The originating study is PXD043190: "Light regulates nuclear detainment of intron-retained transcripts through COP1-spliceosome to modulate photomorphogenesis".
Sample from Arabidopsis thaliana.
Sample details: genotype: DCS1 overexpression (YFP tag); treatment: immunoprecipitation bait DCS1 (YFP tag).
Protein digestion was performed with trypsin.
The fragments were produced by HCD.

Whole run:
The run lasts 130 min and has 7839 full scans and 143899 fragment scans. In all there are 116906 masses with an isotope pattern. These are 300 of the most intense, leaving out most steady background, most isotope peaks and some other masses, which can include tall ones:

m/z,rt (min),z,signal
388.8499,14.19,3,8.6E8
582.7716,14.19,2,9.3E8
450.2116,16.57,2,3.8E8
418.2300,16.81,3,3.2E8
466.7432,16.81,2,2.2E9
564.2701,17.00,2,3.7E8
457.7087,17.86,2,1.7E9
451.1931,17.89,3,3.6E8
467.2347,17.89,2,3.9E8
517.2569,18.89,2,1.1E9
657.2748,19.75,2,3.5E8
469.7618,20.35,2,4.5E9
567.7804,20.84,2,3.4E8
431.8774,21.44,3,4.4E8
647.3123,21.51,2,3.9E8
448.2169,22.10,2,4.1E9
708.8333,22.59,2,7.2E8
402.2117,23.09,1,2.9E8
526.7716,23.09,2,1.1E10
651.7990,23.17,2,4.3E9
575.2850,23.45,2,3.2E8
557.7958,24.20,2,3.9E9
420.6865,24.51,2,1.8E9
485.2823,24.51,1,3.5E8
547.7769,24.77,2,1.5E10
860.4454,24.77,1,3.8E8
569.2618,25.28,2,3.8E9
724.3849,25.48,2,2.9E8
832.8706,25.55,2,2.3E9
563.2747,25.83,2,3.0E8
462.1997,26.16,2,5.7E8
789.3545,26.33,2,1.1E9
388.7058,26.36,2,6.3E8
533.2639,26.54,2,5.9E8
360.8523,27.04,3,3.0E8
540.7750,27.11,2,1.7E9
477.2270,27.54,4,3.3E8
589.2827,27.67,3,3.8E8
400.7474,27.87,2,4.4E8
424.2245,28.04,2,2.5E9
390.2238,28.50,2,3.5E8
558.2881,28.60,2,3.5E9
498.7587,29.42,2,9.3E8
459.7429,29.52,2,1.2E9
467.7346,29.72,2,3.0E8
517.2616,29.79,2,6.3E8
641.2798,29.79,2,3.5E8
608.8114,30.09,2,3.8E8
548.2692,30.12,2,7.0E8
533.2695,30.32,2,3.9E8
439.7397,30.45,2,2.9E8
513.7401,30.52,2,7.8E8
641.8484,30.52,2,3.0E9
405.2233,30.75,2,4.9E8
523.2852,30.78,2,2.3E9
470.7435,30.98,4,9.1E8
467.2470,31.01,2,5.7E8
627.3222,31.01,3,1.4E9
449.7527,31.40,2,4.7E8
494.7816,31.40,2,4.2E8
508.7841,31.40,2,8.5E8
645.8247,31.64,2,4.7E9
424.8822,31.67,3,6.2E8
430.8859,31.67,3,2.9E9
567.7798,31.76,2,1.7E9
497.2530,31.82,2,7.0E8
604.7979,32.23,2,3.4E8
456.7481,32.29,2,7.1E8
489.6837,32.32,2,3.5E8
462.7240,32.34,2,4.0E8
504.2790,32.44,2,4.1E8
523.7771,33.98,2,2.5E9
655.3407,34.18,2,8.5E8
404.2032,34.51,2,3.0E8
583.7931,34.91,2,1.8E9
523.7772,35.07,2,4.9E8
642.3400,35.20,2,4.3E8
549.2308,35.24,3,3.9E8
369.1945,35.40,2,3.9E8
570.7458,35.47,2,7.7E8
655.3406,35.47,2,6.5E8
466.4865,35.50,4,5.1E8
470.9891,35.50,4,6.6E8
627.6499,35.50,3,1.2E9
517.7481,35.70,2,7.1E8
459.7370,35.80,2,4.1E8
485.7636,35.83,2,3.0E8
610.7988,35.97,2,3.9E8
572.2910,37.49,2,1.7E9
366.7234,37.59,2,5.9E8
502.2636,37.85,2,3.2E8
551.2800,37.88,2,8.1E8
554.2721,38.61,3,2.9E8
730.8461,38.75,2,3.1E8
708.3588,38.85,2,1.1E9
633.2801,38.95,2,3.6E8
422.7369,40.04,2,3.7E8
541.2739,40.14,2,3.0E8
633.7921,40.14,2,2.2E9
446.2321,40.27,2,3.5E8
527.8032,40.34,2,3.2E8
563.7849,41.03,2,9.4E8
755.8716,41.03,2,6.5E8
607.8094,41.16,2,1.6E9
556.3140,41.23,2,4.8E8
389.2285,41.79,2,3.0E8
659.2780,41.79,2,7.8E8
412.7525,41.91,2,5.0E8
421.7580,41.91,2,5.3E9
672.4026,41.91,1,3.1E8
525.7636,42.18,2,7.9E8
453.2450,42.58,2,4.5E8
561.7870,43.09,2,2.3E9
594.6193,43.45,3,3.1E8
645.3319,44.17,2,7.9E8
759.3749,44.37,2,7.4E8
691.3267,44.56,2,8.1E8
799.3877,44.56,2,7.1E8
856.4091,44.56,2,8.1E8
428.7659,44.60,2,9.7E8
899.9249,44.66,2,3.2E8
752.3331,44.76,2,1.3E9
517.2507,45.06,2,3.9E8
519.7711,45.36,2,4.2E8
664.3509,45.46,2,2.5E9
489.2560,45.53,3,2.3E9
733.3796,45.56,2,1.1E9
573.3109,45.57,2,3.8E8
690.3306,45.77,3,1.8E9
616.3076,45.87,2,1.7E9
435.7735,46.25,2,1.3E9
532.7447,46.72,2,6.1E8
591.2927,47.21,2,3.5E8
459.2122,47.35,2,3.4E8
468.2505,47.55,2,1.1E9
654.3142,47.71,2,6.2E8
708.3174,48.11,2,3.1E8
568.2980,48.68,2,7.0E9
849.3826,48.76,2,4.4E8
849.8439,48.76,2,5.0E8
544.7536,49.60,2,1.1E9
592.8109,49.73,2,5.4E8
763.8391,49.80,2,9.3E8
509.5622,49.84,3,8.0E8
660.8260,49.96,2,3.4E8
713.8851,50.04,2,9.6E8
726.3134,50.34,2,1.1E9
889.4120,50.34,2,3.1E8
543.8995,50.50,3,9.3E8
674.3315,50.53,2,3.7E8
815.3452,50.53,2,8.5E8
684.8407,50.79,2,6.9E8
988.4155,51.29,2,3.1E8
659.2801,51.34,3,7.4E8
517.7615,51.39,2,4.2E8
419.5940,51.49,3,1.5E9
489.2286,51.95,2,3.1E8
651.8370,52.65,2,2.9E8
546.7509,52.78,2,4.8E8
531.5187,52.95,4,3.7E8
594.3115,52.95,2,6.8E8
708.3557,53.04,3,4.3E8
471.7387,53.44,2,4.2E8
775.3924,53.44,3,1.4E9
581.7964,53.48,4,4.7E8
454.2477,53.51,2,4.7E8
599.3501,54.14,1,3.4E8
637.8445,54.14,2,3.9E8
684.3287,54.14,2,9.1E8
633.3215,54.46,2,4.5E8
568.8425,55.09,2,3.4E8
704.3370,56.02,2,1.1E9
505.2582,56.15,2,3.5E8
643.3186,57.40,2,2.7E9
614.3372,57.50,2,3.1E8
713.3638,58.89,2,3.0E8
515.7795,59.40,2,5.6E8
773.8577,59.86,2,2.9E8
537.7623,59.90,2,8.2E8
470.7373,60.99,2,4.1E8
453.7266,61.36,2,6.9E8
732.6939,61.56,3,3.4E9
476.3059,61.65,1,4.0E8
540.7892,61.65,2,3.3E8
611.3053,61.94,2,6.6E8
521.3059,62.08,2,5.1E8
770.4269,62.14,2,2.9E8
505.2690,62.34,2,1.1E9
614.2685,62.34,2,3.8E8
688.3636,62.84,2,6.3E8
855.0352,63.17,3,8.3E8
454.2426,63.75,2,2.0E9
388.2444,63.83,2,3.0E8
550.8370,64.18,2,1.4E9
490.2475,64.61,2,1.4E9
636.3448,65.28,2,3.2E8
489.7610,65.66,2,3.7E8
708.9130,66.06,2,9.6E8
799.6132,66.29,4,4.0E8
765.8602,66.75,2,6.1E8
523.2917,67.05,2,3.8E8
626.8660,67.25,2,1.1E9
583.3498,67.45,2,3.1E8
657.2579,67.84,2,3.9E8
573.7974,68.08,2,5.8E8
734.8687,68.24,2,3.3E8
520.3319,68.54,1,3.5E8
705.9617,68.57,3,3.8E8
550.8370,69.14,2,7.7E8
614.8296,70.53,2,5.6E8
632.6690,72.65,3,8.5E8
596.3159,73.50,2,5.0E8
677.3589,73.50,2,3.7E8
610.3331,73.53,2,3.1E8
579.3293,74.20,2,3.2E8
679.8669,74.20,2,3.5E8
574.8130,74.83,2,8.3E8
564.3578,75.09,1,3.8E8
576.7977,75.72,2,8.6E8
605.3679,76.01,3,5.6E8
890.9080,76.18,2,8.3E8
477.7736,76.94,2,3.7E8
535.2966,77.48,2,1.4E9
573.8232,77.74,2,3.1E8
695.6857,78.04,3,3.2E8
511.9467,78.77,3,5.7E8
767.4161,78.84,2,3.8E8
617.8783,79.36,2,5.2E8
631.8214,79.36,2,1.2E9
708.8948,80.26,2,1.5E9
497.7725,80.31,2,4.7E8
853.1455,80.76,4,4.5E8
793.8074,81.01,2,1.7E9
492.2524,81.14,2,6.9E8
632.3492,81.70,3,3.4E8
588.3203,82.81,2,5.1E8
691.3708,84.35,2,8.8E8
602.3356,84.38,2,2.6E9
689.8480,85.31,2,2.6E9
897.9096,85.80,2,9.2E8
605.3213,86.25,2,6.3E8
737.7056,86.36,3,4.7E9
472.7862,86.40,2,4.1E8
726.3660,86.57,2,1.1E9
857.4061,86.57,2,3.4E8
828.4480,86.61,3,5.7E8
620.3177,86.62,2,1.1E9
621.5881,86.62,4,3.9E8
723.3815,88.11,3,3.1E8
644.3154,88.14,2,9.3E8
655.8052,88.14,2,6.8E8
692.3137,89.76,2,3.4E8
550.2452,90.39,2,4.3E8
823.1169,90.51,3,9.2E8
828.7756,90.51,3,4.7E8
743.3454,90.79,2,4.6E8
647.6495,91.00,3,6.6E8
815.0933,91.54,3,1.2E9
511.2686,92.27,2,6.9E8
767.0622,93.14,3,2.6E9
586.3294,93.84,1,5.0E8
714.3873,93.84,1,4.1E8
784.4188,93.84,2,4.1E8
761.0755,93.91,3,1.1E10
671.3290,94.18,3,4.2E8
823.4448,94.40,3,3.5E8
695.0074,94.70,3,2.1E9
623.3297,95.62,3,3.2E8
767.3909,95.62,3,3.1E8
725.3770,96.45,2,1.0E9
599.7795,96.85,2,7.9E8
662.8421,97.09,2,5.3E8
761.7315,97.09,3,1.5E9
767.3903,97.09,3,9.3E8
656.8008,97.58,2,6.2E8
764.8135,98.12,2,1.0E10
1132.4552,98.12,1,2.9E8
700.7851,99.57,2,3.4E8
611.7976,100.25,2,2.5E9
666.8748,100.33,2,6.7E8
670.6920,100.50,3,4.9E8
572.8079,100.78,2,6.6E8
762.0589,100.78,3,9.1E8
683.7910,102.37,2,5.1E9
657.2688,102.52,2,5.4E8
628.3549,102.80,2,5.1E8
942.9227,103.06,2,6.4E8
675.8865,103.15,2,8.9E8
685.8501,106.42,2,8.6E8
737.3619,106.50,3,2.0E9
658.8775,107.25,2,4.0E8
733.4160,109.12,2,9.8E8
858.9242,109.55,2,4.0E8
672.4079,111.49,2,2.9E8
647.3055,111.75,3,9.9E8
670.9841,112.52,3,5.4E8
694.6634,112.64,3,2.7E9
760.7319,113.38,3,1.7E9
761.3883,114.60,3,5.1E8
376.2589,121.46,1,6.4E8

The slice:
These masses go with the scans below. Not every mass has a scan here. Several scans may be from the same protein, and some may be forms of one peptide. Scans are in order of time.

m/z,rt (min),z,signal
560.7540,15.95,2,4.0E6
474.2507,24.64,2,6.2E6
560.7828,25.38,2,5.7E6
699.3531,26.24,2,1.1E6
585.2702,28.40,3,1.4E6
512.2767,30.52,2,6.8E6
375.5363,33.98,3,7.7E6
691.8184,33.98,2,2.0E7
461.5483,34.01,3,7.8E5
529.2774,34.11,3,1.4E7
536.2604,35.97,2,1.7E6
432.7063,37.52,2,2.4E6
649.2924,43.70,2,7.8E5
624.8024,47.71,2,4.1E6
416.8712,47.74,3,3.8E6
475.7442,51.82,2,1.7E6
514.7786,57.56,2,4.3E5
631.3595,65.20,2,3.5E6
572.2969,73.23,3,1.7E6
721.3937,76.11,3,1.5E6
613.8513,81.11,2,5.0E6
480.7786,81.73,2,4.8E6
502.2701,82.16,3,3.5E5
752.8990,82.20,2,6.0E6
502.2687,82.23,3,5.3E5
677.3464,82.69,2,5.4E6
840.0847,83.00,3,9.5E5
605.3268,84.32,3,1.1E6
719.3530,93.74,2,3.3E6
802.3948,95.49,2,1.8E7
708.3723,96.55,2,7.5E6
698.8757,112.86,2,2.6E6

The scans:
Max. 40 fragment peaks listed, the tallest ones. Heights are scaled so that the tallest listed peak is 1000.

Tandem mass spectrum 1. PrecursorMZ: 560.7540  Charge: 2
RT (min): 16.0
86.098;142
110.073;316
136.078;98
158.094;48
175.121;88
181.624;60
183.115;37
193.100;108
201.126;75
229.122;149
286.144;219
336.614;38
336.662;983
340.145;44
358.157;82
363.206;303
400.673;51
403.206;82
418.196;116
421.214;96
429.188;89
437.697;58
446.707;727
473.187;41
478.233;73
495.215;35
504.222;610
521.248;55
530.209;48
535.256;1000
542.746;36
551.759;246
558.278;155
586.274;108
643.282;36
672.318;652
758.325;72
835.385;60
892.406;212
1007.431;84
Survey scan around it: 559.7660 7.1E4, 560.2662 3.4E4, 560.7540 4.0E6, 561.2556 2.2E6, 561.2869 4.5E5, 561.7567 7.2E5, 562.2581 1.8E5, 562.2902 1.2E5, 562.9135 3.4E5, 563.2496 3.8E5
Interpreted peaks: y1 +R = 175.121, y3 +TS = 363.206, y4 +D = 478.233, y5 +G = 535.256, y6 +H = 672.318, y6++ = 336.662, y7 +Y = 835.385, y7++ = 418.196, y8 +G = 892.406, y8++ = 446.707, y9 +D = 1007.431, y9++ = 504.222, b2 +LD = 229.122, b3 +G = 286.144, b5 +YH = 586.274, b7 +GD = 758.325, y1-NH3 = 158.094, y8-H2O++ = 437.697, y9-H2O++ = 495.215, a2 = 201.126, a5 = 558.278, parent-H2O++ = 551.759, int. GYH = 358.157, int. DGYH = 473.187, L/I immonium = 86.098, H immonium = 110.073, Y immonium = 136.078
Possible sequences:
1. LDGYHGDTSR, probability 99%
Source protein: Methionine aminopeptidase 1B, chloroplastic (MAP1B, Q9FV52)

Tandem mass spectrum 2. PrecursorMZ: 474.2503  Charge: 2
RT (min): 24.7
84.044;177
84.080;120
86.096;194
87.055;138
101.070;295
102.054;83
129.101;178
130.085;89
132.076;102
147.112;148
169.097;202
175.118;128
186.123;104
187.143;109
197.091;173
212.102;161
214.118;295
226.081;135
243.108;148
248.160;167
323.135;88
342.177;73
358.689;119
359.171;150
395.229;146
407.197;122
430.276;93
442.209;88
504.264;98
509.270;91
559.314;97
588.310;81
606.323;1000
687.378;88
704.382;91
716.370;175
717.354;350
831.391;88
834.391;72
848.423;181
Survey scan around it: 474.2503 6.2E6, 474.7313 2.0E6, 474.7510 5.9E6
Interpreted peaks: y1 +K = 147.112, y2 +T = 248.160, y3 +F = 395.229, y4 +N = 509.270, y5 +P = 606.323, y7 +NQ = 848.423, b2 +VN = 214.118, b3 +Q = 342.177, y1-H2O = 129.101, y1-NH3 = 130.085, y5-H2O = 588.310, y6-H2O = 716.370, y6-NH3 = 717.354, y6-H2O++ = 358.689, y7-NH3 = 831.391, b2-NH3 = 197.091, a2 = 186.123, int. PN = 212.102, int. NQ = 243.108, int. PNF = 359.171, Q-NH3 immonium = 84.044, K-NH3 immonium = 84.080, N immonium = 87.055, Q immonium = 101.070
Possible sequences:
1. VNQPNFTK, probability 99%
Source protein: Probable elongation factor 1-gamma 1 (At1g09640, O04487)

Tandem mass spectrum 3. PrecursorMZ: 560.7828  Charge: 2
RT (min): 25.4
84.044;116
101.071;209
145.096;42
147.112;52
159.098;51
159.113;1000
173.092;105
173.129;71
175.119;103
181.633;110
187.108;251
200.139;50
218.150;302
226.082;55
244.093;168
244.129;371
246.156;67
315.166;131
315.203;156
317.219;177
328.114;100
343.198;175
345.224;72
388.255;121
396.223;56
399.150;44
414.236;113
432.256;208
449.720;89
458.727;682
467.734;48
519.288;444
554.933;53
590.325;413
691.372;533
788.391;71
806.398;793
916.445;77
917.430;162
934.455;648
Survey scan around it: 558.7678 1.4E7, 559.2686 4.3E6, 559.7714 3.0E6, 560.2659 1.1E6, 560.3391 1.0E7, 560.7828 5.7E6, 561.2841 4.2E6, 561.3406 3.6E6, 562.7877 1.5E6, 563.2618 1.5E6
Interpreted peaks: y1 +R = 175.119, y2 +A = 246.156, y3 +V = 345.224, y4 +S = 432.256, y5 +S = 519.288, y6 +A = 590.325, y7 +T = 691.372, y8 +D = 806.398, y9 +Q = 934.455, y9++ = 467.734, b2 +SV = 187.108, b3 +Q = 315.166, y8-H2O = 788.391, y9-H2O = 916.445, y9-NH3 = 917.430, y9-H2O++ = 458.727, a2 = 159.113, int. TA-CO = 145.096, int. TA = 173.092, int. QD = 244.093, Q-NH3 immonium = 84.044, Q immonium = 101.071
Possible sequences:
1. SVQDTASSVAR, probability 99%
Source protein: Probable plastid-lipid-associated protein 1, chloroplastic (PAP1, O81439) (or a close relative)

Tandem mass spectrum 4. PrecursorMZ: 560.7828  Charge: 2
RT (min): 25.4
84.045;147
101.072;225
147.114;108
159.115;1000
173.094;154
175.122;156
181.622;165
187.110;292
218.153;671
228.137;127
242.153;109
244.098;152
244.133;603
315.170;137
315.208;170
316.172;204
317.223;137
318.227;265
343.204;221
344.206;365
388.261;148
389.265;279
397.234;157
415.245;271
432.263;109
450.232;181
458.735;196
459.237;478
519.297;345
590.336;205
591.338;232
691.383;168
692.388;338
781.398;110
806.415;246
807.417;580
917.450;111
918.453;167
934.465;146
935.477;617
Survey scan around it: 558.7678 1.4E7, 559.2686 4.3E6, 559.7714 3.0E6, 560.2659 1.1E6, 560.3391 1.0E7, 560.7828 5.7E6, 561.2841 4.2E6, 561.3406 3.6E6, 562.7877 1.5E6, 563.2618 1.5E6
Same precursor as scan 3 and at about the same time. Shared peaks include scan 3's b3, y1, y4, y5, y6, y7, y8 and y9.
Interpreted peaks: y1 +R = 175.122, y4 +SVA = 432.263, y5 +S = 519.297, y6 +A = 590.336, y7 +T = 691.383, y8 +D = 806.415, y9 +Q = 934.465, b2 +SV = 187.110, b3 +Q = 315.170, y9-NH3 = 917.450, y9-H2O++ = 458.735, a2 = 159.115, Q-NH3 immonium = 84.045, Q immonium = 101.072
Possible sequences:
1. SVQDTASSVAR, probability 99%
Source protein: Probable plastid-lipid-associated protein 1, chloroplastic (PAP1, O81439) (or a close relative)

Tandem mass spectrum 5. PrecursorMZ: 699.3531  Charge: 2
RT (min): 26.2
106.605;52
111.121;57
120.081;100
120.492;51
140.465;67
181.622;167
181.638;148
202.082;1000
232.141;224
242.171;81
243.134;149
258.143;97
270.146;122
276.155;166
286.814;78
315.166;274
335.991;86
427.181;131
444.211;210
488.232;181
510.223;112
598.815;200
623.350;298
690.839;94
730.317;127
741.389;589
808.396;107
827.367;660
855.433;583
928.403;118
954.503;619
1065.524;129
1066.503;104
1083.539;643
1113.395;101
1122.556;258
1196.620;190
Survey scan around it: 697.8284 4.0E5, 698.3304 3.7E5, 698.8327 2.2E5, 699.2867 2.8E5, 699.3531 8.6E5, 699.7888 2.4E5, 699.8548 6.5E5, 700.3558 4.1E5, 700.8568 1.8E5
Interpreted peaks: y2 +EK = 276.155, y4 +PD = 488.232, y6 +PR = 741.389, y7 +N = 855.433, y8 +V = 954.503, y9 +E = 1083.539, y10 +I = 1196.620, y10++ = 598.815, b2 +SN = 202.082, b3 +I = 315.166, b4 +E = 444.211, b10 = 1122.556, y2-H2O = 258.143, y9-H2O = 1065.524, y9-NH3 = 1066.503, b4-NH3 = 427.181, parent-NH3++ = 690.839, int. IE = 243.134
Possible sequences:
1. SNIEVNPRPDEK, probability 99%
Source protein: Protein TOC75-3, chloroplastic (TOC75-3, Q9STE8)

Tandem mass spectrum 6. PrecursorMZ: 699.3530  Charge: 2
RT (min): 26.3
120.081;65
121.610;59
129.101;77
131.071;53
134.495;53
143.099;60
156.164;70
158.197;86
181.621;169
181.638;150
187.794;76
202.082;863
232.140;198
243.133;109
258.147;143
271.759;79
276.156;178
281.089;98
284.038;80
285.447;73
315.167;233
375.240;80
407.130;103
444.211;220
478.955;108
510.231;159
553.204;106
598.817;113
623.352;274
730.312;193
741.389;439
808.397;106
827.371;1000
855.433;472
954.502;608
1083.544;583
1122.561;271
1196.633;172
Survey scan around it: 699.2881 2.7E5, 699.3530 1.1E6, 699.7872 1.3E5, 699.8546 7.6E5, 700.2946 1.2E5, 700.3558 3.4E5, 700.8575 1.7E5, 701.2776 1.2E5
Same precursor as scan 5 and at about the same time. Recurring here: scan 5's b10, y2, y6, y7, y8, y9, y10 and y10++.
Interpreted peaks: y2 +EK = 276.156, y6 = 741.389, y7 +N = 855.433, y8 +V = 954.502, y9 +E = 1083.544, y10 +I = 1196.633, y10++ = 598.817, b2 +SN = 202.082, b3 +I = 315.167, b4 +E = 444.211, b10 = 1122.561, y1-H2O = 129.101, y2-H2O = 258.147, int. IE = 243.133
Possible sequences:
1. SNIEVNPRPDEK, probability 99%
Source protein: Protein TOC75-3, chloroplastic (TOC75-3, Q9STE8)

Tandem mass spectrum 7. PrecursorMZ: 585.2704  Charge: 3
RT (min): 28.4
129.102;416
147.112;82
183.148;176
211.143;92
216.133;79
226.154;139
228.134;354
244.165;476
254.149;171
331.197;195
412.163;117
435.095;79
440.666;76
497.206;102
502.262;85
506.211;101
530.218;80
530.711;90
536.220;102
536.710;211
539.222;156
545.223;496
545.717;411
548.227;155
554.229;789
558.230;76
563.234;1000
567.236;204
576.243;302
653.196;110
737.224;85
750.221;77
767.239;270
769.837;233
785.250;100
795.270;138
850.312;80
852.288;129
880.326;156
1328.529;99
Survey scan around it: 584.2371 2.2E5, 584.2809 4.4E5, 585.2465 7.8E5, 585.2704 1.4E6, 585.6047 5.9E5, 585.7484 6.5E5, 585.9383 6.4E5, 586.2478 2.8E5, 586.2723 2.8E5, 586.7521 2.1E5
Interpreted peaks: y1 +K = 147.112, y11 = 1328.529, y13++ +PI = 769.837, b2 +SK = 216.133, y1-H2O = 129.102
Possible sequences:
1. SKPIEMDSDMTDKEK, probability 55%
Source protein: Protein TOC75-3, chloroplastic (TOC75-3, Q9STE8), if the peptide is right

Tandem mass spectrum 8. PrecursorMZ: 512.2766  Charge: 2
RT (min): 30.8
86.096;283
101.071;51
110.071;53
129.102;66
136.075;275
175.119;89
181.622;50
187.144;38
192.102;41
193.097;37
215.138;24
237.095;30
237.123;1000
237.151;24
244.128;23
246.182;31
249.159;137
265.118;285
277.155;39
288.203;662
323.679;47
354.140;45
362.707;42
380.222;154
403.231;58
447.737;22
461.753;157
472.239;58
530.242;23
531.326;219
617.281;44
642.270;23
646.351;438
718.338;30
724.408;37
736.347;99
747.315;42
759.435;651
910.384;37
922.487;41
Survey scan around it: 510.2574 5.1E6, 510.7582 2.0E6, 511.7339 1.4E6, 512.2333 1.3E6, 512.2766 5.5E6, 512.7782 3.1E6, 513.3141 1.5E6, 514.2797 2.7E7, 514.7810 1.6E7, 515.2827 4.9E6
Interpreted peaks: y1 +R = 175.119, y2 +L = 288.203, y3 +D = 403.231, y4 +K = 531.326, y5 +D = 646.351, y5++ = 323.679, y6 +L = 759.435, y6++ = 380.222, y7++ +Y = 461.753, b2 +TY = 265.118, b6 = 736.347, b6-H2O = 718.338, a2 = 237.123, int. DK = 244.128, int. YL-CO = 249.159, int. YL = 277.155, int. LDKD = 472.239, L/I immonium = 86.096, Y immonium = 136.075
Possible sequences:
1. TYLDKDLR, probability 50%
2. TYLDKDIR, probability 50%
Source protein: Probable plastid-lipid-associated protein 1, chloroplastic (PAP1, O81439) (or a close relative)

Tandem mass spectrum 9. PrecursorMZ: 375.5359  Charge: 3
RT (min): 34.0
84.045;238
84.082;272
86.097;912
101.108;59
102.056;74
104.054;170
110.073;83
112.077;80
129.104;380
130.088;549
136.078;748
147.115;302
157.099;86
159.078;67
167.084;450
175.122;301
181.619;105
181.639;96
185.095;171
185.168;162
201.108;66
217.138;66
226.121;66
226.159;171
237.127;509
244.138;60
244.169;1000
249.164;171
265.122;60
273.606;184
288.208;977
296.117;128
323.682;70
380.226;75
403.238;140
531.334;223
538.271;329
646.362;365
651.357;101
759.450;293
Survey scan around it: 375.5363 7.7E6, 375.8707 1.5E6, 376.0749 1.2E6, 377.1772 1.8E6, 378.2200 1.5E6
Interpreted peaks: y1 +R = 175.122, y2 +L = 288.208, y3 +D = 403.238, y4 +K = 531.334, y5 +D = 646.362, y5++ = 323.682, y6 +L = 759.450, y6++ = 380.226, b2-H2O = 185.095, int. TY-CO = 237.127, int. TY = 265.122, K-NH3 immonium = 84.082, L/I immonium = 86.097, K immonium = 101.108, Y immonium = 136.078
Possible sequences:
1. TTYLDKDLR, probability 50%
2. TTYLDKDIR, probability 50%
Source protein: Probable plastid-lipid-associated protein 1, chloroplastic (PAP1, O81439) (or a close relative)

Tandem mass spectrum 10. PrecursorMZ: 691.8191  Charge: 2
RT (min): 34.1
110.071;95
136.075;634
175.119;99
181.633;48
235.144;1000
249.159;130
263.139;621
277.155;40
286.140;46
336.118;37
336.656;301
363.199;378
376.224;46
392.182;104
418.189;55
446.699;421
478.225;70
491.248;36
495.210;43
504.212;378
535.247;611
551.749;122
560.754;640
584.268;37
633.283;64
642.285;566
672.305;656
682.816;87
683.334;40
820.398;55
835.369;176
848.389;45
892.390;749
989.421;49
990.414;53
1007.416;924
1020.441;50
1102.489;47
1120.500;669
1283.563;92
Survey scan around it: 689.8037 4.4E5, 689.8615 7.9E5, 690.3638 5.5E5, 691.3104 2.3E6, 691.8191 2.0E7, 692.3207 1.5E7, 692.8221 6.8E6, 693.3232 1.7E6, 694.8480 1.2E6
Relative to scan 1, this peptide measures about 262.13 Da heavier. Shared peaks include that scan's y6, y6++, y7, y7++, y8, y8++, y9 and y9++. Moved by the same mass: that scan's b2 to 491.248 (b4 here), b5 to 848.389 (b7 here), b7 to 1020.441 (b9 here).
Interpreted peaks: y1 +R = 175.119, y3 +TS = 363.199, y4 +D = 478.225, y5 +G = 535.247, y6 +H = 672.305, y6++ = 336.656, y7 +Y = 835.369, y7++ = 418.189, y8 +G = 892.390, y8++ = 446.699, y9 +D = 1007.416, y9++ = 504.212, y10 +L = 1120.500, y10++ = 560.754, y11 +Y = 1283.563, y11++ = 642.285, b2 +VY = 263.139, b3 +L = 376.224, b4 +D = 491.248, b7 +GYH = 848.389, b9 +GD = 1020.441, y9-H2O++ = 495.210, y10-H2O = 1102.489, y10-H2O++ = 551.749, y11-H2O++ = 633.283, a2 = 235.144, a7 = 820.398, parent-H2O++ = 682.816, int. YL-CO = 249.159, int. YL = 277.155, int. LDG = 286.140, int. DGY = 336.118, int. YLD = 392.182, H immonium = 110.071, Y immonium = 136.075
Possible sequences:
1. VYLDGYHGDTSR, probability 99%
Source protein: Methionine aminopeptidase 1B, chloroplastic (MAP1B, Q9FV52)

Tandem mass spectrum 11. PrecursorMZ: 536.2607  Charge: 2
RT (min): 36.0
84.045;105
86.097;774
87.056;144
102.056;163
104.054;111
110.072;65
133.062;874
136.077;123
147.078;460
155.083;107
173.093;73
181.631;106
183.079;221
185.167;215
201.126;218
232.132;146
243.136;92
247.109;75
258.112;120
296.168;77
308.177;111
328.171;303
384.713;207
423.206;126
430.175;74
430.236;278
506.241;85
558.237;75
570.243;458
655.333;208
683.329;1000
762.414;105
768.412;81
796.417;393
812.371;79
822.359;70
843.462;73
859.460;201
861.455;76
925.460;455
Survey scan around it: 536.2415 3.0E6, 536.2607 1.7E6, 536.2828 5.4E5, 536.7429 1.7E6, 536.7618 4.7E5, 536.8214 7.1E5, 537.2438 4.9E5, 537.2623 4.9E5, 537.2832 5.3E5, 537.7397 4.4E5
Interpreted peaks: y2 +AG = 147.078, b3 +AVH = 308.177, b4 +D = 423.206, b5 +M(ox) = 570.243, b6 +I = 683.329, b7 +I = 796.417, b8 +E = 925.460, y3-H2O = 258.112, b5-CH4SO = 506.241, b8-CH4SO = 861.455, a6 = 655.333, int. IE = 243.136, E-H2O immonium = 84.045, L/I immonium = 86.097, E immonium = 102.056, M immonium = 104.054, H immonium = 110.072
Possible sequences:
1. AVHDM(ox)IIEAG, probability 99%
Source protein: Methionine aminopeptidase 1B, chloroplastic (MAP1B, Q9FV52)

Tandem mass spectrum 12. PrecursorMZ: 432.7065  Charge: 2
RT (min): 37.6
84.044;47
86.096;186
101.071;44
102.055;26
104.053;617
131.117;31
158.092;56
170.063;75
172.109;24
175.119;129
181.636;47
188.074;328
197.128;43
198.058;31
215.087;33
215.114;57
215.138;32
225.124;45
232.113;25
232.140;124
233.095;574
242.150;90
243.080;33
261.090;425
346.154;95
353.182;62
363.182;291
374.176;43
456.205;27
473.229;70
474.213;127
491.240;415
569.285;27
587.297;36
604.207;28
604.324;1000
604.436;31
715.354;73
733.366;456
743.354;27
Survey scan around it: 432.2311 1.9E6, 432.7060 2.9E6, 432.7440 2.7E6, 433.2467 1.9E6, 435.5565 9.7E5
Interpreted peaks: y1 +R = 175.119, y2 +G = 232.140, y3 +M = 363.182, y4 +Q = 491.240, y5 +L = 604.324, y6 +E = 733.366, b2 +ME = 261.090, b3 +L = 374.176, y1-NH3 = 158.092, y2-NH3 = 215.114, y3-NH3 = 346.154, y4-H2O = 473.229, y4-NH3 = 474.213, y5-NH3 = 587.297, y6-H2O = 715.354, b2-H2O = 243.080, a2 = 233.095, int. LQ = 242.150, E-H2O immonium = 84.044, L/I immonium = 86.096, Q immonium = 101.071, E immonium = 102.055, M immonium = 104.053
Possible sequences:
1. MELQMGR, probability 99%
Source protein: Cyclase-associated protein 1 (CAP1, O65902)

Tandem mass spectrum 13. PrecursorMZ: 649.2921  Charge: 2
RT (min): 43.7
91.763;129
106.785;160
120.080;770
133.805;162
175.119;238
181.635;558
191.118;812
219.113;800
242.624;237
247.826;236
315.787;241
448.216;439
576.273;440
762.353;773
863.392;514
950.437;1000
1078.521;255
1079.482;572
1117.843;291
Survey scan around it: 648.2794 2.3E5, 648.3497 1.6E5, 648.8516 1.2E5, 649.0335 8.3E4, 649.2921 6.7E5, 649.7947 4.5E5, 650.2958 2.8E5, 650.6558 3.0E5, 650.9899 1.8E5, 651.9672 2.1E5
Interpreted peaks: y1 +R = 175.119, y4 +SAD = 448.216, y5 +Q = 576.273, y6 +W = 762.353, y7 +T = 863.392, y8 +S = 950.437, y9 +E = 1079.482, b2 +FA = 219.113, a2 = 191.118, F immonium = 120.080
Possible sequences:
1. FAESTWQSADR, probability 99%
Source protein: Protein TOC75-3, chloroplastic (TOC75-3, Q9STE8)

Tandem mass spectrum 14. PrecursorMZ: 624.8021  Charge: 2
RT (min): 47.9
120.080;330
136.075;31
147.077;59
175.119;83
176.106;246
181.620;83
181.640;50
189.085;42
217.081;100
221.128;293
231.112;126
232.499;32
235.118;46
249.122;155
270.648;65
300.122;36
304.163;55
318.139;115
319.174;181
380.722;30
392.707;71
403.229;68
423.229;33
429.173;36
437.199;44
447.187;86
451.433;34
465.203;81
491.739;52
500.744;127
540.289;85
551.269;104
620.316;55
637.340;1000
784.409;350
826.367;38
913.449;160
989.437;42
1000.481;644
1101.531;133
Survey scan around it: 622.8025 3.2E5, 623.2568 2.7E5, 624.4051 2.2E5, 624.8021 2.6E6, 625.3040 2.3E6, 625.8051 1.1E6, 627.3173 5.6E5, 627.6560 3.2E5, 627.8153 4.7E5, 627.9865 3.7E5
Interpreted peaks: y1 +R = 175.119, y2 +E = 304.163, y3 +V = 403.229, y4 +H = 540.289, y5 +P = 637.340, y5++ = 319.174, y6 +F = 784.409, y6++ = 392.707, y7 +E = 913.449, y8 +S = 1000.481, y8++ = 500.744, y9 +T = 1101.531, y9++ = 551.269, b2 +FT = 249.122, y5-NH3 = 620.316, y8-H2O++ = 491.739, b2-H2O = 231.112, b4-H2O = 447.187, a2 = 221.128, int. TS = 189.085, int. SE = 217.081, int. PH = 235.118, F immonium = 120.080
Possible sequences:
1. FTSEFPHVER, probability 99%
Source protein: Probable elongation factor 1-gamma 1 (At1g09640, O04487)

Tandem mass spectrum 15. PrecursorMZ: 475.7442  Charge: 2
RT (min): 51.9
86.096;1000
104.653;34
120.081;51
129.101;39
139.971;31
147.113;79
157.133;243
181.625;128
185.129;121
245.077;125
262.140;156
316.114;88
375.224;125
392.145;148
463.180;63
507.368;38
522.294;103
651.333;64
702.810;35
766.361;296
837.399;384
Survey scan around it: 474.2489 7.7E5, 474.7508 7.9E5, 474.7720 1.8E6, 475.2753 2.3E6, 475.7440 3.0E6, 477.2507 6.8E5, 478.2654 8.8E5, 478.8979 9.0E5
Interpreted peaks: y1 +K = 147.113, y2 +D = 262.140, y3 +L = 375.224, y4 +F = 522.294, y5 +E = 651.333, y6 +D = 766.361, y7 +A = 837.399, b2 +IA = 185.129, y1-H2O = 129.101, a2 = 157.133, int. DE = 245.077, int. ADE = 316.114, int. DEF = 392.145, int. ADEF = 463.180, L/I immonium = 86.096, F immonium = 120.081
Possible sequences:
1. IADEFLDK, probability 99%
Source protein: Aminoaldehyde dehydrogenase ALDH10A9, peroxisomal (ALDH10A9, Q9STS1)

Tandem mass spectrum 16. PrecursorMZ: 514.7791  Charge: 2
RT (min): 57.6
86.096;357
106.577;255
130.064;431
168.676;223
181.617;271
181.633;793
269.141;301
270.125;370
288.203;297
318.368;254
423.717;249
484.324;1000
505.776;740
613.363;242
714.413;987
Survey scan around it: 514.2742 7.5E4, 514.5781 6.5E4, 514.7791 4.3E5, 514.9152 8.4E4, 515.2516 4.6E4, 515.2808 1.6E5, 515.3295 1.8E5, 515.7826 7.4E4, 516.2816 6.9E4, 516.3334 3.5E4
Interpreted peaks: y2 +LR = 288.203, y4 +PV = 484.324, y5 +E = 613.363, y6 +T = 714.413, parent-H2O++ = 505.776, L/I immonium = 86.096
Possible sequences:
1. QWTEPVLR, probability 99%
Source protein: Aminoaldehyde dehydrogenase ALDH10A9, peroxisomal (ALDH10A9, Q9STS1)

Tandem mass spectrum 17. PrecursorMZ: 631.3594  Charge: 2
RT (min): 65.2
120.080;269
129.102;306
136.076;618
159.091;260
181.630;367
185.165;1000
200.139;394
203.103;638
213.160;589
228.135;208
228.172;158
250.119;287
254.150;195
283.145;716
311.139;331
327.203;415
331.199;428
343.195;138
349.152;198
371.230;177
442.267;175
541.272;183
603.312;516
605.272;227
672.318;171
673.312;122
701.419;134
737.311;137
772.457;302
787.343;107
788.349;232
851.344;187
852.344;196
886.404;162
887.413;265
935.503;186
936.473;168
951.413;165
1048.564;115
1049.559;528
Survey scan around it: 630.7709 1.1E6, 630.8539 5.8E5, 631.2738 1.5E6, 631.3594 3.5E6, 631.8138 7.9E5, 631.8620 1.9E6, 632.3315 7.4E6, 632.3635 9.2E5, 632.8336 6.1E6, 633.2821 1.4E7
Interpreted peaks: y2 +PS = 203.103, y3 +K = 331.199, y7 = 701.419, y8 +A = 772.457, y10 +NY = 1049.559, b2 +VL = 213.160, b3 +N = 327.203, a2 = 185.165, int. LN-CO = 200.139, int. LN = 228.135, int. VK = 228.172, int. AGTL = 343.195, int. NYA = 349.152, int. GTLV = 371.230, Y immonium = 136.076
Possible sequences:
1. VLNYAGTLVKPS, probability 99%
Source protein: Methionine aminopeptidase 1B, chloroplastic (MAP1B, Q9FV52)

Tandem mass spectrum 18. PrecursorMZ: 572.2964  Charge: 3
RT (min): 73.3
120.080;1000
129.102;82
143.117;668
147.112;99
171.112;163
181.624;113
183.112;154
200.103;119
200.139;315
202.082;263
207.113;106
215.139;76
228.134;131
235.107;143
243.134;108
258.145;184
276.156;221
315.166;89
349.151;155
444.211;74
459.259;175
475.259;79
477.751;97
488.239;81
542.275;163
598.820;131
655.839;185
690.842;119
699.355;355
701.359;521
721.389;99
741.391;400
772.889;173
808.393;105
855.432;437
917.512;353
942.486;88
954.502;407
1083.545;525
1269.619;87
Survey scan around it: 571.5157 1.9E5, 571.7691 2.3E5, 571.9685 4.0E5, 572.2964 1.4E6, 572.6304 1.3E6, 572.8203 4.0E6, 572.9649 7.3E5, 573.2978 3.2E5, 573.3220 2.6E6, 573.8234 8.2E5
Relative to scan 5, this peptide measures about 317.18 Da heavier. Recurring here: that scan's y2, y4, y6, y7, y8, y9 and y10++.
Interpreted peaks: y1 +K = 147.112, y2 +E = 276.156, y4 +PD = 488.239, y6 +PR = 741.391, y7 +N = 855.432, y8 +V = 954.502, y8++ = 477.751, y9 +E = 1083.545, y9++ = 542.275, y10++ +I = 598.820, y11++ +N = 655.839, y12++ +S = 699.355, y13++ +F = 772.889, b2 +GL = 171.112, y1-H2O = 129.102, y2-H2O = 258.145, y12-NH3++ = 690.842, a2 = 143.117, int. NI-CO = 200.139, int. SN = 202.082, int. FS-CO = 207.113, int. IE-CO = 215.139, int. NI = 228.134, int. FS = 235.107, int. IE = 243.134, int. SNI = 315.166, int. FSN = 349.151, int. SNIE = 444.211, F immonium = 120.080
Possible sequences:
1. GLFSNIEVNPRPDEK, probability 99%
Source protein: Protein TOC75-3, chloroplastic (TOC75-3, Q9STE8)

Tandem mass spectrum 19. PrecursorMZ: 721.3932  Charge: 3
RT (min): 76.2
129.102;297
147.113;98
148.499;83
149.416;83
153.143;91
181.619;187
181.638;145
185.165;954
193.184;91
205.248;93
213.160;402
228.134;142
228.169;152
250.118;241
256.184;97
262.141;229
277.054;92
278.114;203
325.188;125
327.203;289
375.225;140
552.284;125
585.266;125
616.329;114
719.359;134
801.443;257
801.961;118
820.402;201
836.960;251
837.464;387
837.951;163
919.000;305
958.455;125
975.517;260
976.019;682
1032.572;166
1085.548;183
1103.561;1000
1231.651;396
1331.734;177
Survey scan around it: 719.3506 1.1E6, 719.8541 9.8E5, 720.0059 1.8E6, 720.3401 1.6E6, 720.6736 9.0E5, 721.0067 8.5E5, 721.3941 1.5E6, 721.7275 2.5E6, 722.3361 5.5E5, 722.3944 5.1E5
Relative to scan 17, this peptide measures about 900.45 Da heavier. Shared peaks include that scan's b2 and b3. Moved by the same mass: that scan's y2 to 1103.561 (y10 here), y3 to 1231.651 (y11 here).
Interpreted peaks: y1 +K = 147.113, y2 +D = 262.141, y3 +I = 375.225, y7 = 820.402, y10 +PSV = 1103.561, y10++ = 552.284, y11 +K = 1231.651, y11++ = 616.329, y15++ = 801.443, y16++ +A = 836.960, y18++ +NY = 975.517, b2 +VL = 213.160, b3 +N = 327.203, y1-H2O = 129.102, y10-H2O = 1085.548, a2 = 185.165, int. LN = 228.134, int. VK = 228.169, int. NY-CO = 250.118, int. NY = 278.114, y16++ M+1 = 837.464
Possible sequences:
1. VLNYAGTLVKPSVTTNEIDK, probability 99%
Source protein: Methionine aminopeptidase 1B, chloroplastic (MAP1B, Q9FV52)

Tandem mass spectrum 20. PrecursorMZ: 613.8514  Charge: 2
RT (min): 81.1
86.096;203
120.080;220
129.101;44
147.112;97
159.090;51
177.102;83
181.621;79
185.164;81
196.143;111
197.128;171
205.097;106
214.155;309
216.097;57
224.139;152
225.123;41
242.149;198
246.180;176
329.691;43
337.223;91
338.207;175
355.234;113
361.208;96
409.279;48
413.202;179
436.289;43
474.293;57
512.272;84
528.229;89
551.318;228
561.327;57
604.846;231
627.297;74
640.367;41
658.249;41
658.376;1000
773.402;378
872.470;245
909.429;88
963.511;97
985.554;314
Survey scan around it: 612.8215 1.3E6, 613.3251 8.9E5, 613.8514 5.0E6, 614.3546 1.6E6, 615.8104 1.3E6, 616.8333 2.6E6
Interpreted peaks: y1 +K = 147.112, y2 +V = 246.180, y3 +D = 361.208, y4 +L = 474.293, y5 +S = 561.327, y6 +P = 658.376, y6++ = 329.691, y7 +D = 773.402, y8 +V = 872.470, y9 +L = 985.554, b2 +QL = 242.149, b3 +L = 355.234, y1-H2O = 129.101, y6-H2O = 640.367, b2-H2O = 224.139, b2-NH3 = 225.123, b3-H2O = 337.223, b3-NH3 = 338.207, b4-H2O = 436.289, b5-H2O = 551.318, b9-H2O = 963.511, a2 = 214.155, parent-H2O++ = 604.846, int. DPSL = 413.202, int. PSLDV = 512.272, L/I immonium = 86.096
Possible sequences:
1. QLLVDPSLDVK, probability 99%
Source protein: Patatin-like protein 1 (PLP1, O23179)

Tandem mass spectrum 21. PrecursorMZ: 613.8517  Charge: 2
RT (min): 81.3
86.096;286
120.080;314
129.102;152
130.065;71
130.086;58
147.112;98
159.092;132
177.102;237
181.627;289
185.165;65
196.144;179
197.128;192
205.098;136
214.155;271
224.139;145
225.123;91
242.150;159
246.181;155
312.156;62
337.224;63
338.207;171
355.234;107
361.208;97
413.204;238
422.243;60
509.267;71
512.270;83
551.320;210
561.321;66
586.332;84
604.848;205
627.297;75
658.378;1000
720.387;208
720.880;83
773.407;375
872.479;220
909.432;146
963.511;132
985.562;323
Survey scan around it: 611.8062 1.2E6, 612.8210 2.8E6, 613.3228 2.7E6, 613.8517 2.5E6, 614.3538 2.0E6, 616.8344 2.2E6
Same precursor as scan 20 and at about the same time. The peaks in common include that scan's y1, y2, y3, y5, y6, y7, y8 and y9.
Interpreted peaks: y1 +K = 147.112, y2 +V = 246.181, y3 +D = 361.208, y5 +SL = 561.321, y6 +P = 658.378, y7 +D = 773.407, y8 +V = 872.479, y9 +L = 985.562, b2 +QL = 242.150, b3 +L = 355.234, y1-H2O = 129.102, y1-NH3 = 130.086, b2-H2O = 224.139, b2-NH3 = 225.123, b3-H2O = 337.224, b3-NH3 = 338.207, b5-H2O = 551.320, b9-H2O = 963.511, a2 = 214.155, parent-H2O++ = 604.848, int. VDP = 312.156, int. DPSL = 413.204, int. PSLDV = 512.270, L/I immonium = 86.096
Possible sequences:
1. QLLVDPSLDVK, probability 99%
Source protein: Patatin-like protein 1 (PLP1, O23179)

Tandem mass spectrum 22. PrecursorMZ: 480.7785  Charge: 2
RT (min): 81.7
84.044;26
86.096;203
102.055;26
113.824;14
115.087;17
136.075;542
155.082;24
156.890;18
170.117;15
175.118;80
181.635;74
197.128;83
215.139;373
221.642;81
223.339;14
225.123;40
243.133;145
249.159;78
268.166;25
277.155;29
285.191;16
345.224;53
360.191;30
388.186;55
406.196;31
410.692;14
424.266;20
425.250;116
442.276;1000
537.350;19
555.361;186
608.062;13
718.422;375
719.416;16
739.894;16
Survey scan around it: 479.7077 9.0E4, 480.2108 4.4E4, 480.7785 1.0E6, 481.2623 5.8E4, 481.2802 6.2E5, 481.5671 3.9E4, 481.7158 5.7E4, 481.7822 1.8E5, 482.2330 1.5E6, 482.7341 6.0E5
Interpreted peaks: y1 +R = 175.118, y3 +GL = 345.224, y4 +P = 442.276, y4++ = 221.642, y5 +L = 555.361, y6 +Y = 718.422, b2 +EL = 243.133, b3 +Y = 406.196, y4-H2O = 424.266, y4-NH3 = 425.250, b2-H2O = 225.123, b3-H2O = 388.186, a1 = 102.055, a2 = 215.139, int. PG = 155.082, int. LY-CO = 249.159, int. LPG = 268.166, int. LY = 277.155, E-H2O immonium = 84.044, L/I immonium = 86.096, Y immonium = 136.075
Possible sequences:
1. ELYLPGLR, probability 99%
Source protein: Cyclase-associated protein 1 (CAP1, O65902)

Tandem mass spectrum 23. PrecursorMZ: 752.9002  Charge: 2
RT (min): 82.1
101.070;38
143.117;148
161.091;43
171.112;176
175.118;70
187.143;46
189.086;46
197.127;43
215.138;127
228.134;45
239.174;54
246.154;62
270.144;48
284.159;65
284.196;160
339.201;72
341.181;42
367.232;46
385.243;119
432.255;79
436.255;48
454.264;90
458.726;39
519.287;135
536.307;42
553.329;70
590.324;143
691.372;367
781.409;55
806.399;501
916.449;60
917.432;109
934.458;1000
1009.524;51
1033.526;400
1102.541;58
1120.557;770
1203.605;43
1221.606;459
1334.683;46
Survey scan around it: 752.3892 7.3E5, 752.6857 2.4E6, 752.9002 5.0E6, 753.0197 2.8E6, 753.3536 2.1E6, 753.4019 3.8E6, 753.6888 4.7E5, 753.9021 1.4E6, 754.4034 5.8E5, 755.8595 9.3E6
Relative to scan 3, the neutral mass is about 384.23 Da heavier. Shared peaks include that scan's y1, y2, y4, y5, y6, y7, y8 and y9.
Interpreted peaks: y1 +R = 175.118, y2 +A = 246.154, y4 +SV = 432.255, y5 +S = 519.287, y6 +A = 590.324, y7 +T = 691.372, y8 +D = 806.399, y9 +Q = 934.458, y10 +V = 1033.526, y11 +S = 1120.557, y12 +T = 1221.606, y13 +L = 1334.683, b2 +GL = 171.112, b3 +L = 284.196, b4 +T = 385.243, y9-H2O = 916.449, y9-NH3 = 917.432, y9-H2O++ = 458.726, y11-H2O = 1102.541, b4-H2O = 367.232, b5-H2O = 454.264, b6-H2O = 553.329, a2 = 143.117, int. TS-CO = 161.091, int. LT-CO = 187.143, int. TS = 189.086, int. LT-H2O = 197.127, int. LT = 215.138, int. VQ = 228.134, Q immonium = 101.070
Possible sequences:
1. GLLTSVQDTASSVAR, probability 99%
Source protein: Probable plastid-lipid-associated protein 1, chloroplastic (PAP1, O81439) (or a close relative)

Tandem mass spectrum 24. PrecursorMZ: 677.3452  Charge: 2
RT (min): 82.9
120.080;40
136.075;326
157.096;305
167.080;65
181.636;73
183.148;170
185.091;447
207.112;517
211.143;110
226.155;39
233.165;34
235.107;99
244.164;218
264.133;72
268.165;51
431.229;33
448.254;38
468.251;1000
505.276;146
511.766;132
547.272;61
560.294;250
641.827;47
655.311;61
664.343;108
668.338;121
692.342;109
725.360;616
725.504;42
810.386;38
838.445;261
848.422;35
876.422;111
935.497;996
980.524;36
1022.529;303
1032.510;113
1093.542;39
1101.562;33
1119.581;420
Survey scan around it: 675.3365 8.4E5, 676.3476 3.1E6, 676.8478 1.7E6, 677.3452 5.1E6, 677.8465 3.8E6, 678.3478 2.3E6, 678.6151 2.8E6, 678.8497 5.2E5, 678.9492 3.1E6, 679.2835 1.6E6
Interpreted peaks: y2 +PK = 244.164, y4 +GF = 448.254, y5 +G = 505.276, y6 +Y = 668.338, y7 +G = 725.360, y8 +L = 838.445, y9 +P = 935.497, y9++ = 468.251, y10 +S = 1022.529, y10++ = 511.766, y11 +P = 1119.581, y11++ = 560.294, y12++ +Y = 641.827, b2 +AY = 235.107, y2-H2O = 226.155, y4-NH3 = 431.229, y11-H2O = 1101.562, a2 = 207.112, int. PS-CO = 157.096, int. PS-H2O = 167.080, int. PL-CO = 183.148, int. PS = 185.091, int. PL = 211.143, int. PLG = 268.165, F immonium = 120.080, Y immonium = 136.075
Possible sequences:
1. AYPSPLGYGGFPK, probability 99%
Source protein: Methionine aminopeptidase 1B, chloroplastic (MAP1B, Q9FV52) (or a close relative)

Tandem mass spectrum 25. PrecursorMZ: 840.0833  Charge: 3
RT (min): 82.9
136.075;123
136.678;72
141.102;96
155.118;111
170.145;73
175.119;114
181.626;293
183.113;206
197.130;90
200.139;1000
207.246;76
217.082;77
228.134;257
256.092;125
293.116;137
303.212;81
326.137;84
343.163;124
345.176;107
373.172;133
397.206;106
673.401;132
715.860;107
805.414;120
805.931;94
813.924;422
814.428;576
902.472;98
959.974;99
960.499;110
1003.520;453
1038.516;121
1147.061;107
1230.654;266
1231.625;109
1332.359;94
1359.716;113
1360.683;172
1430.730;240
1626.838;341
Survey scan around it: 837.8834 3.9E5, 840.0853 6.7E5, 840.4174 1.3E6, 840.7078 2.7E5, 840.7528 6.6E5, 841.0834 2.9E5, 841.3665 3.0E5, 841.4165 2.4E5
Interpreted peaks: y1 +R = 175.119, y2 +K = 303.212, y5 +EQL = 673.401, y7 +ND = 902.472, y8 +T = 1003.520, y10 +NI = 1230.654, y12 +AE = 1430.730, y12++ = 715.860, y14 +PV = 1626.838, y14++ = 813.924, y16++ +YE = 959.974, b2 +NI = 228.134, b3 +D = 343.163, y14-NH3++ = 805.414, b3-NH3 = 326.137, a2 = 200.139, int. PV = 197.130, int. DT = 217.082, int. DTGV = 373.172, int. EPVA = 397.206, Y immonium = 136.075, y14++ M+1 = 814.428
Possible sequences:
1. NIDTGVYEPVAENITNDEQLKR, probability 99%
Source protein: Patatin-like protein 1 (PLP1, O23179)

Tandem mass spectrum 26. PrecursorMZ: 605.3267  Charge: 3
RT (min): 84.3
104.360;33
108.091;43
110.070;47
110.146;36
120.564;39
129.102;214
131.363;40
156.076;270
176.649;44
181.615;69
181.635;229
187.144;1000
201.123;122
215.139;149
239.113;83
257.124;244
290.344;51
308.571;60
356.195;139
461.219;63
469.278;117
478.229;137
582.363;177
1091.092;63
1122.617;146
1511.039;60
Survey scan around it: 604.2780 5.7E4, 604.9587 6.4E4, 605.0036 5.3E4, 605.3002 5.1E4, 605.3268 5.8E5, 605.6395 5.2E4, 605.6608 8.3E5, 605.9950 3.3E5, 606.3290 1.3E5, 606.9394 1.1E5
Interpreted peaks: y1 +H = 156.076, y2 +T = 257.124, y3 +V = 356.195, y4 +L = 469.278, y5 +L = 582.363, y10 = 1122.617, b2 +TL = 215.139, y2-H2O = 239.113, a2 = 187.144, int. VT = 201.123, int. ADKY = 478.229, H immonium = 110.070
Possible sequences:
1. TLADKYPSENLLLVTH, probability 90%
Source protein: Phosphoglycerate mutase family protein (At3g60440, F4JBU0)

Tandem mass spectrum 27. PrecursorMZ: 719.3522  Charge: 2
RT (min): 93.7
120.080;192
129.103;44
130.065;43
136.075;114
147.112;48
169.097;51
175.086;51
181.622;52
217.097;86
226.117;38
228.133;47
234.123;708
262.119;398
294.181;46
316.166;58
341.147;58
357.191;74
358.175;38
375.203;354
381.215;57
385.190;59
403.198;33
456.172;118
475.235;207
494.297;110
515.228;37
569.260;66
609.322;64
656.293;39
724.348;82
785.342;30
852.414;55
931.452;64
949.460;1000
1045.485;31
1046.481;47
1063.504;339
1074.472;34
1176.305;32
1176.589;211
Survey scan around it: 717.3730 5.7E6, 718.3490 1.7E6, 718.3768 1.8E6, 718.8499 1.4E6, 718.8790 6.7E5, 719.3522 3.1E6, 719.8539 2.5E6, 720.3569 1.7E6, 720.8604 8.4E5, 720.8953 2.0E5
Interpreted peaks: y1 +K = 147.112, y2 +F = 294.181, y3 +S = 381.215, y4 +L = 494.297, y5 +D = 609.322, y6 +D = 724.348, y7 +Q = 852.414, y8 +P = 949.460, y8++ = 475.235, y9 +N = 1063.504, y10 +L = 1176.589, b2 +NF = 262.119, b3 +L = 375.203, y1-H2O = 129.103, y8-H2O = 931.452, y9-H2O = 1045.485, y9-NH3 = 1046.481, b3-H2O = 357.191, b3-NH3 = 358.175, a2 = 234.123, int. PQ = 226.117, int. LN = 228.133, int. PQD = 341.147, int. PQDD = 456.172, int. PQDDL = 569.260, F immonium = 120.080
Possible sequences:
1. NFLNPQDDLSFK, probability 99%
Source protein: Protein TOC75-3, chloroplastic (TOC75-3, Q9STE8)

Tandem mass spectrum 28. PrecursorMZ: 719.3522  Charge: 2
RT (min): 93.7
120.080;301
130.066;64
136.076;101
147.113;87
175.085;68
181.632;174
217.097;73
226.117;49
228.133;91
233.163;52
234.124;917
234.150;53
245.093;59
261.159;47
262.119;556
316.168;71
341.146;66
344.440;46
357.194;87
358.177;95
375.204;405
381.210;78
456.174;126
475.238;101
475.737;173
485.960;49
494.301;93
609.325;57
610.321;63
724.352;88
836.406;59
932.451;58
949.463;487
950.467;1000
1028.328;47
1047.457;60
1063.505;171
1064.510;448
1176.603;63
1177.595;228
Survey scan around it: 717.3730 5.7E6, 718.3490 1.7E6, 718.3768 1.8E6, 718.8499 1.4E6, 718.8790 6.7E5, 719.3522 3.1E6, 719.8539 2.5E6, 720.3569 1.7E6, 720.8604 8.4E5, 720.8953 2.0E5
The same precursor as scan 27 and at about the same time. Shared peaks include that scan's y3, y4, y5, y6, y8, y8++, y9 and y10.
Interpreted peaks: y1 +K = 147.113, y3 +SF = 381.210, y4 +L = 494.301, y5 +D = 609.325, y6 +D = 724.352, y8 +PQ = 949.463, y8++ = 475.238, y9 +N = 1063.505, y10 +L = 1176.603, b2 +NF = 262.119, b3 +L = 375.204, b2-NH3 = 245.093, b3-H2O = 357.194, b3-NH3 = 358.177, a2 = 234.124, int. PQ = 226.117, int. LN = 228.133, int. FL-CO = 233.163, int. FL = 261.159, int. PQD = 341.146, int. PQDD = 456.174, F immonium = 120.080
Possible sequences:
1. NFLNPQDDLSFK, probability 99%
Source protein: Protein TOC75-3, chloroplastic (TOC75-3, Q9STE8)

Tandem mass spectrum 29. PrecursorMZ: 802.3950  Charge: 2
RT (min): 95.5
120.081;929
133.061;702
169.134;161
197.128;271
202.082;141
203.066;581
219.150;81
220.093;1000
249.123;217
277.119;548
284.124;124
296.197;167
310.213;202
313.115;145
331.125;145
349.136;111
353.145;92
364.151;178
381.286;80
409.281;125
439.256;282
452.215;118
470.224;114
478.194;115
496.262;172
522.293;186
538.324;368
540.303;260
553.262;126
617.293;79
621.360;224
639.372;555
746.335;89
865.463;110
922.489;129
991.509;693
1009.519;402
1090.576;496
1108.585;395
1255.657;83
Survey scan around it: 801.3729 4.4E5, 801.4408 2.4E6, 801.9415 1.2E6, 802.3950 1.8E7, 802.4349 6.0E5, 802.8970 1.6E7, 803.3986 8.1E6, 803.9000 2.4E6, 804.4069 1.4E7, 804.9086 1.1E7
Interpreted peaks: y1 +N = 133.061, y2 +S = 220.093, y3 +E = 349.136, b2 +VP = 197.128, b3 +V = 296.197, b4 +L = 409.281, b5 +E = 538.324, b6 +T = 639.372, b8 +PE = 865.463, b9 +G = 922.489, b10 +S = 1009.519, b11 +V = 1108.585, b12 +F = 1255.657, y2-H2O = 202.082, y2-NH3 = 203.066, y3-H2O = 331.125, y4-H2O = 478.194, b6-H2O = 621.360, b10-H2O = 991.509, b11-H2O = 1090.576, a2 = 169.134, a4 = 381.286, int. FE-CO = 249.123, int. FE = 277.119, int. PEG = 284.124, int. PVL = 310.213, int. FES = 364.151, int. PVLE = 439.256, int. PEGSV = 470.224, int. PVLET = 540.303, int. PEGSVF = 617.293, F immonium = 120.081
Possible sequences:
1. VPVLETPEGSVFESN, probability 98%
Source protein: Probable elongation factor 1-gamma 1 (At1g09640, O04487)

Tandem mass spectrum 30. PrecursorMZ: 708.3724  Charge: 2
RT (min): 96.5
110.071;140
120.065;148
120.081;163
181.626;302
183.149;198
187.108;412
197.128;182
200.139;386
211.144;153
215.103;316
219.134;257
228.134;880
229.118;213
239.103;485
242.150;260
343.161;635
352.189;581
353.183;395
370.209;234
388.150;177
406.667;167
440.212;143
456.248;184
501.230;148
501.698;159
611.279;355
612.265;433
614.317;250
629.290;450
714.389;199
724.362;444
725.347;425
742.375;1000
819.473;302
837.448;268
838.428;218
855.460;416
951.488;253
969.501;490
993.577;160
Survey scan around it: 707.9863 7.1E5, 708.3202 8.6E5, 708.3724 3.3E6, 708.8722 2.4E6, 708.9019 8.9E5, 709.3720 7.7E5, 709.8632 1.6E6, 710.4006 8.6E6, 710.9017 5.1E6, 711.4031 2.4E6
Interpreted peaks: y1 +T = 120.065, y2 +V = 219.134, b2 +QL = 242.150, b3 +Q = 370.209, b6 +SGD = 629.290, b7 +I = 742.375, b8 +I = 855.460, b9 +N = 969.501, b3-NH3 = 353.183, b4-NH3 = 440.212, b6-H2O = 611.279, b6-NH3 = 612.265, b7-H2O = 724.362, b7-NH3 = 725.347, b8-H2O = 837.448, b8-NH3 = 838.428, b9-H2O = 951.488, int. DV-CO = 187.108, int. IN-CO = 200.139, int. DV = 215.103, int. IN = 228.134, int. DI = 229.118, int. NID = 343.161, int. QSGD = 388.150, int. DIIN = 456.248
Possible sequences:
1. QLQSGDIINIDVT, probability 99%
Source protein: Methionine aminopeptidase 1B, chloroplastic (MAP1B, Q9FV52)

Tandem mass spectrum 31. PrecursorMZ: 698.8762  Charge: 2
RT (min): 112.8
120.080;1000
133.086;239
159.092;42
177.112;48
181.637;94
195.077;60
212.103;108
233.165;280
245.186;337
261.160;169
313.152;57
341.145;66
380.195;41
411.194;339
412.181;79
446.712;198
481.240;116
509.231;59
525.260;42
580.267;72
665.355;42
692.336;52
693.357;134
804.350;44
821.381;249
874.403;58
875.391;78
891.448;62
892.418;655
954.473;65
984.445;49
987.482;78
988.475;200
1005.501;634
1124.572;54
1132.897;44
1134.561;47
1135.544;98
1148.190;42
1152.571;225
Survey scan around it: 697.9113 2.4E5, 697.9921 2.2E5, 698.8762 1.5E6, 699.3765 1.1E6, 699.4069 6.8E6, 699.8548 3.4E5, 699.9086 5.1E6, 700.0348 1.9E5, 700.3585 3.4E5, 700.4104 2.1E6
Interpreted peaks: y2 +LL = 245.186, b2 +NP = 212.103, b3 +T = 313.152, b5 +PA = 481.240, b7 +PN = 692.336, b8 +E = 821.381, b9 +A = 892.418, b10 +L = 1005.501, b11 +F = 1152.571, b2-NH3 = 195.077, b8-NH3 = 804.350, b9-H2O = 874.403, b9-NH3 = 875.391, b10-H2O = 987.482, b10-NH3 = 988.475, b11-H2O = 1134.561, b11-NH3 = 1135.544, a11 = 1124.572, int. LF-CO = 233.165, int. LF = 261.160, int. PNE = 341.145, int. PAPN = 380.195, int. APNE = 412.181, F immonium = 120.080
Possible sequences:
1. NPTPAPNEALFLL, probability 99%
Source protein: Probable plastid-lipid-associated protein 1, chloroplastic (PAP1, O81439)

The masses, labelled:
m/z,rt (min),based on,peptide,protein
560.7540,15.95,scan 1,LDGYHGDTSR,MAP1B
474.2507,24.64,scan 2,VNQPNFTK,At1g09640
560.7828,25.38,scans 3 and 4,SVQDTASSVAR,PAP1 (or a close relative)
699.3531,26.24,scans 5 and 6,SNIEVNPRPDEK,TOC75-3
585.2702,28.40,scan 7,SKPIEMDSDMTDKEK (uncertain),"TOC75-3, if the peptide is right"
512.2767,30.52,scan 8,TYLDKDLR (I or L uncertain),PAP1 (or a close relative)
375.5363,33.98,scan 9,TTYLDKDLR (I or L uncertain),PAP1 (or a close relative)
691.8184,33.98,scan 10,VYLDGYHGDTSR,MAP1B
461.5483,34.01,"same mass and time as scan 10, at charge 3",VYLDGYHGDTSR,MAP1B
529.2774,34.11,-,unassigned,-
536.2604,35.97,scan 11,AVHDM(ox)IIEAG,MAP1B
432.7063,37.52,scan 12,MELQMGR,CAP1
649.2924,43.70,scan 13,FAESTWQSADR,TOC75-3
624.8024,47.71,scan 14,FTSEFPHVER,At1g09640
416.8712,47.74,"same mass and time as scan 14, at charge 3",FTSEFPHVER,At1g09640
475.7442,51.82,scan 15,IADEFLDK,ALDH10A9
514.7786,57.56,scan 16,QWTEPVLR,ALDH10A9
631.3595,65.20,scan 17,VLNYAGTLVKPS,MAP1B
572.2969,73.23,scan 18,GLFSNIEVNPRPDEK,TOC75-3
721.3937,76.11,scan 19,VLNYAGTLVKPSVTTNEIDK,MAP1B
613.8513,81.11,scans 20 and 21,QLLVDPSLDVK,PLP1
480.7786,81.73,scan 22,ELYLPGLR,CAP1
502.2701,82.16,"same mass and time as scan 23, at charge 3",GLLTSVQDTASSVAR,PAP1 (or a close relative)
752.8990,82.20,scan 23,GLLTSVQDTASSVAR,PAP1 (or a close relative)
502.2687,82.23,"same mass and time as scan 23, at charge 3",GLLTSVQDTASSVAR,PAP1 (or a close relative)
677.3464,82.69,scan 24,AYPSPLGYGGFPK,MAP1B (or a close relative)
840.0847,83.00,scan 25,NIDTGVYEPVAENITNDEQLKR,PLP1
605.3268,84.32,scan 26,TLADKYPSENLLLVTH,Phosphoglycerate mutase family protein (F4JBU0)
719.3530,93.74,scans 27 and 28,NFLNPQDDLSFK,TOC75-3
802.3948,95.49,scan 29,VPVLETPEGSVFESN,At1g09640
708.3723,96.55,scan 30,QLQSGDIINIDVT,MAP1B
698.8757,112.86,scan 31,NPTPAPNEALFLL,PAP1

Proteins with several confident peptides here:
- Scans 1, 10, 11, 17, 19, 24 and 30: 7 peptides of Methionine aminopeptidase 1B, chloroplastic (MAP1B, Q9FV52). These scans cover residues 145-187 and 206-230 of its 369 residues. 1 of the peptides could also come from a close relative.
- Scans 2, 14 and 29: 3 peptides of Probable elongation factor 1-gamma 1 (At1g09640, O04487). These scans cover residues 54-68, 179-188 and 194-201 of its 414 residues.
- Scans 3, 4, 8, 9, 23 and 31: 5 peptides of Probable plastid-lipid-associated protein 1, chloroplastic (PAP1, O81439). These scans cover residues 130-142, 251-265 and 288-296 of its 318 residues. 4 of the peptides could also come from a close relative.
- Scans 5, 6, 13, 18, 27 and 28: 4 peptides of Protein TOC75-3, chloroplastic (TOC75-3, Q9STE8). These scans cover residues 243-253, 420-434 and 502-513 of its 818 residues. Scan 7 may belong here too.
- Scans 12 and 22: 2 peptides of Cyclase-associated protein 1 (CAP1, O65902). These scans cover residues 199-206 and 319-325 of its 476 residues.
- Scans 15 and 16: 2 peptides of Aminoaldehyde dehydrogenase ALDH10A9, peroxisomal (ALDH10A9, Q9STS1). These scans cover residues 15-22 and 306-313 of its 503 residues.
- Scans 20, 21 and 25: 2 peptides of Patatin-like protein 1 (PLP1, O23179). These scans cover residues 169-179 and 362-383 of its 414 residues.